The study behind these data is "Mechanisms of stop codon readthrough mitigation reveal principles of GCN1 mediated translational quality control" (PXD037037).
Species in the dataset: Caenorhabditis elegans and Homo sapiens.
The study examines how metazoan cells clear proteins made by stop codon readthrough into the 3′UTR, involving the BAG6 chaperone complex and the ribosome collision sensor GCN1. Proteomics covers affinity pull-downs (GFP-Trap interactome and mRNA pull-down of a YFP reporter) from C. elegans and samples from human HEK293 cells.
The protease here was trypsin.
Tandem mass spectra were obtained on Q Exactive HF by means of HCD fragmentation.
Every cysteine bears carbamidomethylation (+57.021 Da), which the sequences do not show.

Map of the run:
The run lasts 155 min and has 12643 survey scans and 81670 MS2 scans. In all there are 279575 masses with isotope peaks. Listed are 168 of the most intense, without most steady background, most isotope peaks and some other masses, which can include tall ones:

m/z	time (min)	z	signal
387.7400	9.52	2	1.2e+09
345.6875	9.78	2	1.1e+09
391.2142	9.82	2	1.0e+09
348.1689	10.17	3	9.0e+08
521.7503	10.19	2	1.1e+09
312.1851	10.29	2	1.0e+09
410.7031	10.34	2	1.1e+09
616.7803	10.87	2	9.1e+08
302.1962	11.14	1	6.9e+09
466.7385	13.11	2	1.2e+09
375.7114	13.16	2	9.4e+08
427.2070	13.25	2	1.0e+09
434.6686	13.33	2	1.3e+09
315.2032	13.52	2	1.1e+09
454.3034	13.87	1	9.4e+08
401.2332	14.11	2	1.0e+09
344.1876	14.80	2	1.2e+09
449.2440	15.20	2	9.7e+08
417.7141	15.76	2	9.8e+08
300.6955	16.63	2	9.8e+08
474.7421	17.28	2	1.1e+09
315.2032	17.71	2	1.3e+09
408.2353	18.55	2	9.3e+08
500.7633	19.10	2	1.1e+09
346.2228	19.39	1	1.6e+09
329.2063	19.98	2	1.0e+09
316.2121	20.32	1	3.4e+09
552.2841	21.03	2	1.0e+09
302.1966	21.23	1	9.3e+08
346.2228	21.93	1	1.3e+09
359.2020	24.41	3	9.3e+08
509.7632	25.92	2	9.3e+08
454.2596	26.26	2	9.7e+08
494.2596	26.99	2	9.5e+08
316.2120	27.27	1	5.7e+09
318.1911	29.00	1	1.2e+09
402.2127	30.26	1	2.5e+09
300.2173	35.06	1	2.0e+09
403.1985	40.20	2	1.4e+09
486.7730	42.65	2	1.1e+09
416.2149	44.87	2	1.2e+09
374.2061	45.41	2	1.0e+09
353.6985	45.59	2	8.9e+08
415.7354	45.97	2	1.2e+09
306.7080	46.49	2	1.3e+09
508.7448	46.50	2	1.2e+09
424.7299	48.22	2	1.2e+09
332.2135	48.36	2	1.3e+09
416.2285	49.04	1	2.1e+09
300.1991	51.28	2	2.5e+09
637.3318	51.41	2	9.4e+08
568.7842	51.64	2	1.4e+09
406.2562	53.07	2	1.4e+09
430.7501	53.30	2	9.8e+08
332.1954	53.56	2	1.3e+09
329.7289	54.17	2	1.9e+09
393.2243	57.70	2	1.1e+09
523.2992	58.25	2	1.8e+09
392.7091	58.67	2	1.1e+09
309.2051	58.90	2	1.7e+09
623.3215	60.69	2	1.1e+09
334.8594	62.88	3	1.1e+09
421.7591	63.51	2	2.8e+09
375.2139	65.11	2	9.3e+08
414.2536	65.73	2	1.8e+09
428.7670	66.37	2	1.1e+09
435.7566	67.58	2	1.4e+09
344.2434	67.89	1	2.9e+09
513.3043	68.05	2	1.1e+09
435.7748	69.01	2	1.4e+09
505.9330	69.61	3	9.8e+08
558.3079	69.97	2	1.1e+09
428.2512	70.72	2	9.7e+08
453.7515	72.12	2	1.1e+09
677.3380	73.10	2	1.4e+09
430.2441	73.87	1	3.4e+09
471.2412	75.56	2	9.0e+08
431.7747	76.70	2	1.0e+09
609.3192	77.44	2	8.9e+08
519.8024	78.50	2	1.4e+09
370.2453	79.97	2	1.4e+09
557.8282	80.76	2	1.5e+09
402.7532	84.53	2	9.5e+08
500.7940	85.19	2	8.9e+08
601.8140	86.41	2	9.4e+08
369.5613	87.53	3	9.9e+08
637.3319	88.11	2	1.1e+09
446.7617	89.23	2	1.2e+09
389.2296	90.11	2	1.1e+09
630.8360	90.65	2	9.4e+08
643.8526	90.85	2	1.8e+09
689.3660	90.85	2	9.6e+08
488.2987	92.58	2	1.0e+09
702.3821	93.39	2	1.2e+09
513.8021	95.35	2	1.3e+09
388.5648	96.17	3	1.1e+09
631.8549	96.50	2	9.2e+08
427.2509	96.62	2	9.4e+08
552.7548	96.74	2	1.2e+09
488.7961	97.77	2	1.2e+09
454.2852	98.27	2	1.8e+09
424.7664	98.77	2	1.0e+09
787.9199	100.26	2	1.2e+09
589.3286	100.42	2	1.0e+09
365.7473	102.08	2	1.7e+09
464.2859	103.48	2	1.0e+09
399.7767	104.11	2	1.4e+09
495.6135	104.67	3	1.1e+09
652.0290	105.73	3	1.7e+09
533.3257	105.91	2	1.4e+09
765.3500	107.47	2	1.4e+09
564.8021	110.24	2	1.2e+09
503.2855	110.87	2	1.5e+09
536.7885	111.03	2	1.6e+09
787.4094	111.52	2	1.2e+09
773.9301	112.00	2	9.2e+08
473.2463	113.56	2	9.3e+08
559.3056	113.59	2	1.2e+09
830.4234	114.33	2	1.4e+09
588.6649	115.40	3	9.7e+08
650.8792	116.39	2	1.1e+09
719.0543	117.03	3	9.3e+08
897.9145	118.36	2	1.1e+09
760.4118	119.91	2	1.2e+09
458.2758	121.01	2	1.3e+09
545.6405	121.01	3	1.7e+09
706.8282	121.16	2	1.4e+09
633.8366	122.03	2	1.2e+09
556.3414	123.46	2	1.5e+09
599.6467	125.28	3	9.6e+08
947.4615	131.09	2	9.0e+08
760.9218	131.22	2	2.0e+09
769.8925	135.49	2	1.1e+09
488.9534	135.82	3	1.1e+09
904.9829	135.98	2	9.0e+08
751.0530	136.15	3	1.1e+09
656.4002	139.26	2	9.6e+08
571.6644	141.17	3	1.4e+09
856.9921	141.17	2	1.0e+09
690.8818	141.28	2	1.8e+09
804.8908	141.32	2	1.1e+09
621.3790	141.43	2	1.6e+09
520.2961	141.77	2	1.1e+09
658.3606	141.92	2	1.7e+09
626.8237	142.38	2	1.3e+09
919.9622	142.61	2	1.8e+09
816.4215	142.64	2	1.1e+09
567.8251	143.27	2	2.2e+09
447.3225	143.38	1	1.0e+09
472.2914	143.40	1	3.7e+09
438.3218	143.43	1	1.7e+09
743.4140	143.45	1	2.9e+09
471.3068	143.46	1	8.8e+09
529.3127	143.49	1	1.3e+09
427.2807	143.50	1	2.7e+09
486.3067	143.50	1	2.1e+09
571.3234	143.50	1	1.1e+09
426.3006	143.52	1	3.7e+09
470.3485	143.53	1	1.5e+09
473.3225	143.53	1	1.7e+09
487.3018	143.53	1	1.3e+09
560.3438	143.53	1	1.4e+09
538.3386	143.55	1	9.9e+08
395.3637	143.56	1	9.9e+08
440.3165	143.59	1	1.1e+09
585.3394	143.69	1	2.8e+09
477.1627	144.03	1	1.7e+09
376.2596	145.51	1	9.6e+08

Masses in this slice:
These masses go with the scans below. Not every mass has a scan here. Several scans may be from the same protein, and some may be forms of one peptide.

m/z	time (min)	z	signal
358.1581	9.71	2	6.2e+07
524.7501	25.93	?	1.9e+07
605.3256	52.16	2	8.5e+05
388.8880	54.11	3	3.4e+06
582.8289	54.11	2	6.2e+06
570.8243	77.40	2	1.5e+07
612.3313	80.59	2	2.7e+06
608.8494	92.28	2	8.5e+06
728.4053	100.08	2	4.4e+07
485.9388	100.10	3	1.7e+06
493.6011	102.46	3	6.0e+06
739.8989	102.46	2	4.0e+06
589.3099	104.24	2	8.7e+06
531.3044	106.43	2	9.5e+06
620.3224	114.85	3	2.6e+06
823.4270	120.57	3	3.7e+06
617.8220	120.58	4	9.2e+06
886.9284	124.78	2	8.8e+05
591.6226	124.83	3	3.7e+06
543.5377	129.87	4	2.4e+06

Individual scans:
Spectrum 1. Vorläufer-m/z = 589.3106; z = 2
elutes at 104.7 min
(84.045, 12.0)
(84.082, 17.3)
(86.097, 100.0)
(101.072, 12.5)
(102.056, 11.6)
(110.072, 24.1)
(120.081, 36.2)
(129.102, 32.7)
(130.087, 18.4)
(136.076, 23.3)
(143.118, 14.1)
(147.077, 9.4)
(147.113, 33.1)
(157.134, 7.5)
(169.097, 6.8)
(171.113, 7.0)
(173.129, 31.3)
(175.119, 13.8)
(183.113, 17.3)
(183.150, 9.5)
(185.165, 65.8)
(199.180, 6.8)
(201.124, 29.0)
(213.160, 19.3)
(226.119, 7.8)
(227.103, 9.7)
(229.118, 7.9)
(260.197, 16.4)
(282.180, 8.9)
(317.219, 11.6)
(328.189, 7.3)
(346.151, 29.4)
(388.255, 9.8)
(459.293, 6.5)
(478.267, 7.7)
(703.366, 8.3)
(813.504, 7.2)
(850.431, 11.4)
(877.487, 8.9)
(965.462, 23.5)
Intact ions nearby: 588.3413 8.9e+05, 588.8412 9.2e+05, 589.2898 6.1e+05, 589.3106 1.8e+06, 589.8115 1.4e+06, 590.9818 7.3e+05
Call: VLDFDEAAGIK
Confidence: secure
Source protein: TOG domain-containing protein (gcn-1, B3CJ34)
Fragment matches:
Imm-E-H2O	84.045
Imm-K-NH3	84.082
Imm-L/I	86.097
Imm-E	102.056
Imm-F	120.081
y1-H2O+	129.102
y1-NH3+	130.087
internal GI-CO	143.118
y1+	147.113
internal GI	171.113
a2+	185.165
internal LD-CO	201.124
b2+	213.160
internal LD	229.118
y2+	260.197
y3+	317.219
b3+	328.189
y4+	388.255
y5+	459.293
y7+	703.366
y8+	850.431
y9+	965.462

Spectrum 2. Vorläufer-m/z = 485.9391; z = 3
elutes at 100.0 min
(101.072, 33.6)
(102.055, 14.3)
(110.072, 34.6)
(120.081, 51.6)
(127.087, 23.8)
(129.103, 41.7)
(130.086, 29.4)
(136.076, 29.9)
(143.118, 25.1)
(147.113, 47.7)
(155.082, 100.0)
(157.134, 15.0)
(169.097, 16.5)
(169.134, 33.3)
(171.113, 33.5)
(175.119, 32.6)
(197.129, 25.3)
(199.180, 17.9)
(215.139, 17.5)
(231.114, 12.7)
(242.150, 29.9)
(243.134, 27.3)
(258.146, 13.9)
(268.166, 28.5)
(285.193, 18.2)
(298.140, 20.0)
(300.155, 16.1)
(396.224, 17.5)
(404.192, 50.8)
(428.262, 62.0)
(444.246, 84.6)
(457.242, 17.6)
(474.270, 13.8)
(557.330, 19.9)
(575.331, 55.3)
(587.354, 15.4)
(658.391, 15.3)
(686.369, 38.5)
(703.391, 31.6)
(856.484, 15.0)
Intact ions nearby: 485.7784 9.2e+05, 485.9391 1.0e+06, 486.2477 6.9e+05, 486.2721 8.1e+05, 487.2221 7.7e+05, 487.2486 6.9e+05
Call: QMLLGPSAAIQQAK
Confidence: probable
Source protein: Mitochondrial import receptor subunit TOM22 homolog (tomm-22, O17287)
Fragment matches:
a1+	101.072
y1-H2O+	129.103
y1-NH3+	130.086
y1+	147.113
y4-NH3+	457.242
y4+	474.270
y5+	587.354
y6+	658.391

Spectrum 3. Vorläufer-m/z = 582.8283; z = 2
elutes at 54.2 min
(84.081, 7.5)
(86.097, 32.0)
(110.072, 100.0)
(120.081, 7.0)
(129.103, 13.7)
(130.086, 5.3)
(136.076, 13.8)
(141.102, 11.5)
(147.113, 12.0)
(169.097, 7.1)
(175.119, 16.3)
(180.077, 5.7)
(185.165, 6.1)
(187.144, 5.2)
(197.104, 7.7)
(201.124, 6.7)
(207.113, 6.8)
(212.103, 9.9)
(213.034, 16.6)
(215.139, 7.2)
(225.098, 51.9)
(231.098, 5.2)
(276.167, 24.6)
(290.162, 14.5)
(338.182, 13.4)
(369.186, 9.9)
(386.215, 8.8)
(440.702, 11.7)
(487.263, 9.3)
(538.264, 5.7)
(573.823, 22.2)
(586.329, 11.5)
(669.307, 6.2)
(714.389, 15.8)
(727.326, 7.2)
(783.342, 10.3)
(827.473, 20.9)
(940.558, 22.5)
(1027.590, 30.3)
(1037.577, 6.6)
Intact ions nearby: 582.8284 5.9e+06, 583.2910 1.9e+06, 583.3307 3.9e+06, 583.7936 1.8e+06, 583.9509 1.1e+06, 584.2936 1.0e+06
Call: HSLLQVTPNR
Confidence: secure
Source protein: Major sperm protein (vpr-1, O44782)
Fragment matches:
Imm-L/I	86.097
Imm-H	110.072
y1+	175.119
a2+	197.104
internal SL	201.124
internal PN	212.103
b2+	225.098
b3+	338.182
y3-NH3+	369.186
y3+	386.215
y4+	487.263
p-H2O++	573.823
y5+	586.329
y6+	714.389
y7+	827.473
y8+	940.558
y9+	1027.590

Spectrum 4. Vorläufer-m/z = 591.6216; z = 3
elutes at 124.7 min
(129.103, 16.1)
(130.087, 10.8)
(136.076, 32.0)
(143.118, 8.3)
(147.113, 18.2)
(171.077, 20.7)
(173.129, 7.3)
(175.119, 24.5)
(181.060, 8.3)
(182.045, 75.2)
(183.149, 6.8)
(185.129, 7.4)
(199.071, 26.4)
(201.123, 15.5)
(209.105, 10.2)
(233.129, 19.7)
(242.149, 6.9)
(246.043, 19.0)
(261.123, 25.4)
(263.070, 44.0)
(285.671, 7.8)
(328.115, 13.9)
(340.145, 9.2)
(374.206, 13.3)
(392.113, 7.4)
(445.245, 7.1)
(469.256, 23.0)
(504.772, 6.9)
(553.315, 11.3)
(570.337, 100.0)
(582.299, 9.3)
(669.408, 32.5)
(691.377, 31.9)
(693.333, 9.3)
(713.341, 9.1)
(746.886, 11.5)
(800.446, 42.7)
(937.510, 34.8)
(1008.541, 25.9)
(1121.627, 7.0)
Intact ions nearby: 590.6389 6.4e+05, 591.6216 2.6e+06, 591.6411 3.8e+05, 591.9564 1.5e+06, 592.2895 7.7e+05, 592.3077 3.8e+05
Call: DM(ox)EPYLAHMVPGLQR
Confidence: secure
Source protein: TOG domain-containing protein (gcn-1, B3CJ34)
Fragment matches:
Imm-Y	136.076
y1+	175.119
internal LA	185.129
b2-CH4SO+	199.071
internal AH	209.105
internal PY-CO	233.129
internal LQ	242.149
internal PY	261.123
b2+	263.070
y5++	285.671
b3-CH4SO+	328.115
internal AHM	340.145
internal PYL	374.206
b3+	392.113
internal PYLA	445.245
y8++	469.256
y9++	504.772
y5-NH3+	553.315
y5+	570.337
y6+	669.408
y12++	691.377
internal PYLAHM	713.341
y13-H2O++	746.886
y7+	800.446
y8+	937.510
y9+	1008.541
y10+	1121.627

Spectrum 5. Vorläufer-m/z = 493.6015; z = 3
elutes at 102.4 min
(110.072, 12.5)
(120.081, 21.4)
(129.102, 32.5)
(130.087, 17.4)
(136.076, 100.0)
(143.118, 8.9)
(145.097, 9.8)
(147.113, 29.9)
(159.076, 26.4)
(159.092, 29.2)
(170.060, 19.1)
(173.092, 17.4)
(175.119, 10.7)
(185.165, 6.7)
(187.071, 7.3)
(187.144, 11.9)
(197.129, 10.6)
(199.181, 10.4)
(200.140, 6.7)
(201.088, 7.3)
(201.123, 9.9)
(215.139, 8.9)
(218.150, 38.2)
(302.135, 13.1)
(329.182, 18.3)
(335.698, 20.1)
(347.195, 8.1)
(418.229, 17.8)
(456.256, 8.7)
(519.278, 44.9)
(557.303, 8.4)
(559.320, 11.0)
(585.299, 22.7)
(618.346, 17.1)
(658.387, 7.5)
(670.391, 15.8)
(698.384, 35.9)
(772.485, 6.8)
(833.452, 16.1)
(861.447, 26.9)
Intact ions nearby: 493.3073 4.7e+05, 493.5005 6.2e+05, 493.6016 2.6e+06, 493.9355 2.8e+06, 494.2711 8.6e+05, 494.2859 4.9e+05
Call: DALRELYVTAEAK
Confidence: secure
Source protein: TOG domain-containing protein (gcn-1, B3CJ34)
Fragment matches:
y1-H2O+	129.102
y1-NH3+	130.087
Imm-Y	136.076
internal TA-CO	145.097
y1+	147.113
a2+	159.076
internal TA	173.092
b2+	187.071
y2-H2O+	200.140
internal AE	201.088
y2-NH3+	201.123
y2+	218.150
internal TAE	302.135
y3-H2O+	329.182
y3+	347.195
y4+	418.229
b4+	456.256
y5+	519.278
a5+	557.303
b5+	585.299
y6+	618.346
a6+	670.391
b6+	698.384
a7+	833.452
b7+	861.447

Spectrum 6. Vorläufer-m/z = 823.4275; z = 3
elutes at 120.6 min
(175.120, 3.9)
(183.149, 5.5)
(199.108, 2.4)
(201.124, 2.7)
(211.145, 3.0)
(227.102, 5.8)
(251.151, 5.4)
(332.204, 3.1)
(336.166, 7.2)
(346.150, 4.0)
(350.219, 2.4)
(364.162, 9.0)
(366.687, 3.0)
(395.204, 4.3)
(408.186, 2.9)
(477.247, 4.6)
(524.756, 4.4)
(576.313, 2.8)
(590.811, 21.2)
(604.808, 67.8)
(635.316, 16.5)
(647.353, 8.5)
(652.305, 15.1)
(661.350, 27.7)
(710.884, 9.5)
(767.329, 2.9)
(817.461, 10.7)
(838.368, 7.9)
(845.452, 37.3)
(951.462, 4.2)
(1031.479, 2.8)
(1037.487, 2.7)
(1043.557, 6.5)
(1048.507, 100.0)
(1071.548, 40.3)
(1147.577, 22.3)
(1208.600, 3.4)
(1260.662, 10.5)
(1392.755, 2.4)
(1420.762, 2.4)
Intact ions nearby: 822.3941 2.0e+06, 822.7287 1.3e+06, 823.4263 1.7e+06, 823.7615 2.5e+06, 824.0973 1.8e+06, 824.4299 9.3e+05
Call: RYSVEPLPEHLVPIADQEYGR
Confidence: secure
Source protein: Uncharacterized protein R144.12 (R144.12, Q629J5)
Fragment matches:
y1+	175.120
internal PL-CO	183.149
internal EP-CO	199.108
internal PL	211.145
internal EP	227.102
internal HL	251.151
internal PEH-H2O	346.150
internal HLV	350.219
internal PEH	364.162
b6++	366.687
y3+	395.204
internal LPEH	477.247
y9++	524.756
internal PEHLV	576.313
b10++	604.808
b5+	635.316
y5+	652.305
b11++	661.350
b12++	710.884
y6+	767.329
a7+	817.461
y7+	838.368
b7+	845.452
y8+	951.462
y9-NH3+	1031.479
a9+	1043.557
y9+	1048.507
b9+	1071.548
y10+	1147.577
b10+	1208.600
y11+	1260.662
b12+	1420.762

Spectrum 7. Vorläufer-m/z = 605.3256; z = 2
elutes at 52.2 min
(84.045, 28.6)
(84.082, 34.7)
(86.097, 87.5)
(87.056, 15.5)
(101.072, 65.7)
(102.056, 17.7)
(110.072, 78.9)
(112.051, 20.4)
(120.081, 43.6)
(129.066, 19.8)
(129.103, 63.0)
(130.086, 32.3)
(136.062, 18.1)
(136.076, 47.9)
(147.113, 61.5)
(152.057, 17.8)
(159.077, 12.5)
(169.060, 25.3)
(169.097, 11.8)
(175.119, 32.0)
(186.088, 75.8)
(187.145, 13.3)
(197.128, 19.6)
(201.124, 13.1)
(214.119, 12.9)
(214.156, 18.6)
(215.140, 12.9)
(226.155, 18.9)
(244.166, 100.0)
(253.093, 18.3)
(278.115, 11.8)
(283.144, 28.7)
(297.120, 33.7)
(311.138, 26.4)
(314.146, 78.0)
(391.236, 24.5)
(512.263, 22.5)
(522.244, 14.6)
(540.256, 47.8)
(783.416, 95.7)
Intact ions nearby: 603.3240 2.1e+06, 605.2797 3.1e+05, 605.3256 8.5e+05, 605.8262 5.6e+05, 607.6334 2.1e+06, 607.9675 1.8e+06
Call: GQQIPGFTHPK
Confidence: secure
Source protein: TOG domain-containing protein (gcn-1, B3CJ34)
Fragment matches:
Imm-Q-NH3	84.045
Imm-K-NH3	84.082
Imm-L/I	86.097
Imm-Q	101.072
Imm-H	110.072
Imm-F	120.081
y1-H2O+	129.103
y1-NH3+	130.086
y1+	147.113
b2-NH3+	169.060
b2+	186.088
y2-H2O+	226.155
y2+	244.166
b3-NH3+	297.120
b3+	314.146
internal PGFTH	540.256
y7+	783.416

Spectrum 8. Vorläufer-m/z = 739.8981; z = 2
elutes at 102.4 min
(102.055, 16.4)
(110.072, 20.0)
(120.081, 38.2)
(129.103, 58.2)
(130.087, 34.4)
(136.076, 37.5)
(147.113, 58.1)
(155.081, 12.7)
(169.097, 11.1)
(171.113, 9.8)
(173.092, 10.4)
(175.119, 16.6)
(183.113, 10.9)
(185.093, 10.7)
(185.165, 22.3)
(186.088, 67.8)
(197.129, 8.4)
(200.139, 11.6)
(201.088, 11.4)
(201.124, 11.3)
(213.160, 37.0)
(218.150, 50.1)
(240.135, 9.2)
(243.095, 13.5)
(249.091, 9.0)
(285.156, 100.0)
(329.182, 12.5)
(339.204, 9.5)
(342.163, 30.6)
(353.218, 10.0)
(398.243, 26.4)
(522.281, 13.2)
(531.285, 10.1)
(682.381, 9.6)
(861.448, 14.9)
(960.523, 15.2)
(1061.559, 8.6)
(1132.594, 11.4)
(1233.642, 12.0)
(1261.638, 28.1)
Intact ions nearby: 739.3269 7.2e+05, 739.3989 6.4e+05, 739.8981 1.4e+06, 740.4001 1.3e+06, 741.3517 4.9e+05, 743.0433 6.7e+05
The same neutral mass as scan 5, in a different charge state and at about the same time. Shared peaks include scan 5's b7+, y1+ and y2+.
Call: DALRELYVTAEAK
Confidence: secure
Source protein: TOG domain-containing protein (gcn-1, B3CJ34)
Fragment matches:
Imm-E	102.055
y1-H2O+	129.103
y1-NH3+	130.087
Imm-Y	136.076
y1+	147.113
y2-H2O+	200.139
y2-NH3+	201.124
y2+	218.150
y3-H2O+	329.182
b9-H2O++	522.281
b9++	531.285
y12++	682.381
b7+	861.448
b8+	960.523
b9+	1061.559
b10+	1132.594
a11+	1233.642
b11+	1261.638

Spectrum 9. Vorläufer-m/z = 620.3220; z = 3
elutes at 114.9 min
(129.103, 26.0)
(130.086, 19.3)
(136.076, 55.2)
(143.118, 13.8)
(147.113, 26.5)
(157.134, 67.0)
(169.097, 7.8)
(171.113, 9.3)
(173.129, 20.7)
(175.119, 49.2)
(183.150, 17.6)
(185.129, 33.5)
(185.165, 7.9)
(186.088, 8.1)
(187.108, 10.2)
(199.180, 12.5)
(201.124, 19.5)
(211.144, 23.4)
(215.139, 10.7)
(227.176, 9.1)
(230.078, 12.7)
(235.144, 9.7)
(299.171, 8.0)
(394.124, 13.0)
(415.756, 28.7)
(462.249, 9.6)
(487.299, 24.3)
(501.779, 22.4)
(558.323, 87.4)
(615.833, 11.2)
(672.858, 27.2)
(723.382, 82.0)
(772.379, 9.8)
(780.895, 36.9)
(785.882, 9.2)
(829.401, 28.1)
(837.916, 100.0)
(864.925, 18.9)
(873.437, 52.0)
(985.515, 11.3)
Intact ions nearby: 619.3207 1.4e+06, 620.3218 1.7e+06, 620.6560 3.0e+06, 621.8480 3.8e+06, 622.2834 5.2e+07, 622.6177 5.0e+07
Call: LANDTNDIGDRVIGMVR
Confidence: secure
Source protein: TOG domain-containing protein (gcn-1, B3CJ34)
Fragment matches:
internal IG-CO	143.118
a2+	157.134
internal IG	171.113
y1+	175.119
b2+	185.129
internal AN	186.088
internal ND	230.078
b3+	299.171
y7++	415.756
y4+	462.249
y9++	501.779
y10++	558.323
y11++	615.833
y12++	672.858
y13++	723.382
y14-NH3++	772.379
y14++	780.895
y15-NH3++	829.401
y15++	837.916
y16-NH3++	864.925
y16++	873.437

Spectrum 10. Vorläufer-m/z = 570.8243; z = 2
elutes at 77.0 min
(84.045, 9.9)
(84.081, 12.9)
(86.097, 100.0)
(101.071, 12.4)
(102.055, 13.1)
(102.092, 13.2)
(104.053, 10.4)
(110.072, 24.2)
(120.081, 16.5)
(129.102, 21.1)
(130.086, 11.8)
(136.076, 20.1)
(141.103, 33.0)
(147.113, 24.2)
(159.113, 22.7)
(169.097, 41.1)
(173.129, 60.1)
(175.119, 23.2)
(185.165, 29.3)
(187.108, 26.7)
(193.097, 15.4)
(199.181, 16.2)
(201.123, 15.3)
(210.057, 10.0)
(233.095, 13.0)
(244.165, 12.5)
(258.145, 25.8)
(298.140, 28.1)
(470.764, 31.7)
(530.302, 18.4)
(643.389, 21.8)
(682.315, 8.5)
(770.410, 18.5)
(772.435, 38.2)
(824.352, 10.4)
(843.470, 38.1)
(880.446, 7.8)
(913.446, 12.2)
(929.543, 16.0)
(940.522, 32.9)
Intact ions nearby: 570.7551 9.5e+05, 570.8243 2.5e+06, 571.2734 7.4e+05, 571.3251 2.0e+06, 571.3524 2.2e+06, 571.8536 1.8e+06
Call: SLPAEIQVQR
Confidence: secure
Source protein: Replication factor C subunit 4 (rfc-4, P53016)
Fragment matches:
Imm-E-H2O	84.045
Imm-L/I	86.097
Imm-Q	101.071
Imm-E	102.055
internal PA-CO	141.103
internal PA	169.097
a2+	173.129
y1+	175.119
b2+	201.123
internal PAE	298.140
y8++	470.764
y4+	530.302
y5+	643.389
y6+	772.435
y7+	843.470
y8+	940.522

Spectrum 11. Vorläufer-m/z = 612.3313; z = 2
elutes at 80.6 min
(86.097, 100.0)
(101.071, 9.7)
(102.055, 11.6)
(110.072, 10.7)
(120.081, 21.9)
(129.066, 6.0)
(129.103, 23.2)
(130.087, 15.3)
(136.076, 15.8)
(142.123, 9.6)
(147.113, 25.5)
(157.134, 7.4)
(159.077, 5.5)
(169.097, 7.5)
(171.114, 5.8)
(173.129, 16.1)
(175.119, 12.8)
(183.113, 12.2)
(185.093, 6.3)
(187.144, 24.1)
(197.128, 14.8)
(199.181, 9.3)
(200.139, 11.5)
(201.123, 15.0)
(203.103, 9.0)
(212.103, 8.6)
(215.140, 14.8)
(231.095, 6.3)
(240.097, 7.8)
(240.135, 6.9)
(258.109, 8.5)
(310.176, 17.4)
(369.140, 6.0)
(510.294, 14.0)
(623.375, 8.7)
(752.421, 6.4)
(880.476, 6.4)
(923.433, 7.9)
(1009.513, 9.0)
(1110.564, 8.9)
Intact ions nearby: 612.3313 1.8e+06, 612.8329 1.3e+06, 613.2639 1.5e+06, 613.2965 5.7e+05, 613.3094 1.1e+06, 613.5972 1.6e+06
Call: ITEQEISIYK
Confidence: secure
Source protein: TOG domain-containing protein (gcn-1, B3CJ34)
Fragment matches:
Imm-L/I	86.097
Imm-Q	101.071
Imm-E	102.055
y1-H2O+	129.103
y1-NH3+	130.087
Imm-Y	136.076
y1+	147.113
internal IS-CO	173.129
internal IS-H2O	183.113
a2+	187.144
b2-H2O+	197.128
internal IS	201.123
b2+	215.140
internal EQ-H2O	240.097
internal EQ	258.109
y2+	310.176
y4+	510.294
y5+	623.375
y6+	752.421
y7+	880.476
y8+	1009.513
y9+	1110.564

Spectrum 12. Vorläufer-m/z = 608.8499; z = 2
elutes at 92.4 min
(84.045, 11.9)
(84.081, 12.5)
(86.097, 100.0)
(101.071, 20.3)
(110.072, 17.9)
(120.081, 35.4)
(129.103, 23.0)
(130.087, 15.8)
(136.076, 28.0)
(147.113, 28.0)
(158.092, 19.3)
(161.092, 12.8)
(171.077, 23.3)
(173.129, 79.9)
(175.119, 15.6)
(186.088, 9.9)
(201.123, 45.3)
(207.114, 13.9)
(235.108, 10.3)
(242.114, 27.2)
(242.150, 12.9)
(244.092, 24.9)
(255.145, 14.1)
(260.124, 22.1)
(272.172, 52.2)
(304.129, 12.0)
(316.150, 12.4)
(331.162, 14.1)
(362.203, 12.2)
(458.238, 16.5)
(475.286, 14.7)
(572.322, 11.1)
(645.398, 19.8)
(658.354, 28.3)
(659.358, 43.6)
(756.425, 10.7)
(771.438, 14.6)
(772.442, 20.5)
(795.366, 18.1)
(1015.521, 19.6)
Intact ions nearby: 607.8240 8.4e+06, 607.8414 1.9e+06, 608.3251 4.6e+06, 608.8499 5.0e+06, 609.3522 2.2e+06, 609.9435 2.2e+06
Call: TSAALQAVLNTK
Confidence: secure
Source protein: TOG domain-containing protein (gcn-1, B3CJ34)
Fragment matches:
Imm-Q-NH3	84.045
Imm-K-NH3	84.081
Imm-L/I	86.097
Imm-Q	101.071
y1-H2O+	129.103
y1-NH3+	130.087
y1+	147.113
a2+	161.092
b2-H2O+	171.077
b3-H2O+	242.114
b3+	260.124
b4+	331.162
y3+	362.203
y4+	475.286
y6+	645.398
y7-NH3+	756.425
Likely also present: SLDQLSLGEPR (2+), giving y1+ 175.119, b2+ 201.123, y2+ 272.172, b3+ 316.150, y4+ 458.238, y6+ 658.354, y7+ 771.438

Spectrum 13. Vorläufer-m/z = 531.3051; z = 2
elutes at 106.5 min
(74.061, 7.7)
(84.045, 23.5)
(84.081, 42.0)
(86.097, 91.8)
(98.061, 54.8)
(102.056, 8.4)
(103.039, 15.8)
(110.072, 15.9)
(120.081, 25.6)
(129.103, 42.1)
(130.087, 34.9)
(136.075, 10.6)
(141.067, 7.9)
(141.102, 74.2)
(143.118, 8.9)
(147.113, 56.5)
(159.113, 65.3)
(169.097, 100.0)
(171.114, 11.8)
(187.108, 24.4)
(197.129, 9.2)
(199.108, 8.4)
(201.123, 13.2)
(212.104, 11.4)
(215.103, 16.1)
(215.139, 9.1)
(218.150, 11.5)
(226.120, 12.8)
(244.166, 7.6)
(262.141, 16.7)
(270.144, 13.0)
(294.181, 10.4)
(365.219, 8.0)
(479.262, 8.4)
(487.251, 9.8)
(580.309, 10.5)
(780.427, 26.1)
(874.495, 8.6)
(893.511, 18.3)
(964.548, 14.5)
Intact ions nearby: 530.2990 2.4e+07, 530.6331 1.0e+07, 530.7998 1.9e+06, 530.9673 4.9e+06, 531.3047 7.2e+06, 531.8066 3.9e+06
Call: PAISLTNAFK
Confidence: secure
Source protein: TOG domain-containing protein (gcn-1, B3CJ34)
Fragment matches:
Imm-T	74.061
Imm-K-NH3	84.081
Imm-L/I	86.097
Imm-F	120.081
y1-H2O+	129.103
y1-NH3+	130.087
a2+	141.102
y1+	147.113
b2+	169.097
internal LT-H2O	197.129
internal IS	201.123
internal LT	215.139
y2+	294.181
y3+	365.219
y4+	479.262
y5+	580.309
y7+	780.427
y8+	893.511
y9+	964.548

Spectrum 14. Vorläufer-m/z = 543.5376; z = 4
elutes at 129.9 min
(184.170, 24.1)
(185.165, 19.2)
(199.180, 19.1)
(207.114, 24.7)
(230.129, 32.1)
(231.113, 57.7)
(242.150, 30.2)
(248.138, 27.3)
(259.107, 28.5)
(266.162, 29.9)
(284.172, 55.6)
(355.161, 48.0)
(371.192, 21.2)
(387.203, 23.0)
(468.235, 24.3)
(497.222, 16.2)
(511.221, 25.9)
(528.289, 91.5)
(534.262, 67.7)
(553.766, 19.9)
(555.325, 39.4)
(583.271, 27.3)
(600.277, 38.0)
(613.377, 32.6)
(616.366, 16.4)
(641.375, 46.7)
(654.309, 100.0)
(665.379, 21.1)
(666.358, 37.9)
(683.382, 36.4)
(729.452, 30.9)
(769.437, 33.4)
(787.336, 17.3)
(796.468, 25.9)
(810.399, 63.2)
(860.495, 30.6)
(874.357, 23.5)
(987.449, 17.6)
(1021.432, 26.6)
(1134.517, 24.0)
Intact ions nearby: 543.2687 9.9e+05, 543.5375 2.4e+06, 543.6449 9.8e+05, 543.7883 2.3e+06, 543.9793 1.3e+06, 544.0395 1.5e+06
Call: FSDNSRQDALQLLQSAIHK
Confidence: probable
Source protein: TOG domain-containing protein (gcn-1, B3CJ34)
Fragment matches:
a2+	207.114
y7+++	266.162
y2+	284.172
b9++	511.221
y5+	555.325
y6-H2O+	665.379
y6-NH3+	666.358
y6+	683.382
y7+	796.468
b9+	1021.432
b10+	1134.517

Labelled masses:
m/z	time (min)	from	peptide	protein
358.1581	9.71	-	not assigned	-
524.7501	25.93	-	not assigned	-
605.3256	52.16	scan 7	GQQIPGFTHPK	gcn-1
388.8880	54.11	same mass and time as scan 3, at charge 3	HSLLQVTPNR	vpr-1
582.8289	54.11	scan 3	HSLLQVTPNR	vpr-1
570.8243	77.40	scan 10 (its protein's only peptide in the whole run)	SLPAEIQVQR	rfc-4 (rests on one peptide)
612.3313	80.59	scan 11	ITEQEISIYK	gcn-1
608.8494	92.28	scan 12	TSAALQAVLNTK	gcn-1
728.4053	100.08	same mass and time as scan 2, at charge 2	QMLLGPSAAIQQAK	tomm-22
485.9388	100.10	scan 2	QMLLGPSAAIQQAK	tomm-22
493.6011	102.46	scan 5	DALRELYVTAEAK	gcn-1
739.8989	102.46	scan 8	DALRELYVTAEAK	gcn-1
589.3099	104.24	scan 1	VLDFDEAAGIK	gcn-1
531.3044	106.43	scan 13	PAISLTNAFK	gcn-1
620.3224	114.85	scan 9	LANDTNDIGDRVIGMVR	gcn-1
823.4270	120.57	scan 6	RYSVEPLPEHLVPIADQEYGR	R144.12
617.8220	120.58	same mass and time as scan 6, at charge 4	RYSVEPLPEHLVPIADQEYGR	R144.12
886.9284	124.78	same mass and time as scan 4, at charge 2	DM(ox)EPYLAHMVPGLQR	gcn-1
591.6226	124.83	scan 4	DM(ox)EPYLAHMVPGLQR	gcn-1
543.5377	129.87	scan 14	FSDNSRQDALQLLQSAIHK	gcn-1

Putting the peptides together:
- Scans 1, 4, 5, 7, 8, 9, 11, 12, 13 and 14: 9 peptides of TOG domain-containing protein (gcn-1, B3CJ34). These scans cover residues 421-430, 744-753, 764-774, 824-836, 978-996, 1039-1055, 1561-1572, 1619-1633 and 2213-2223 of its 2634 residues.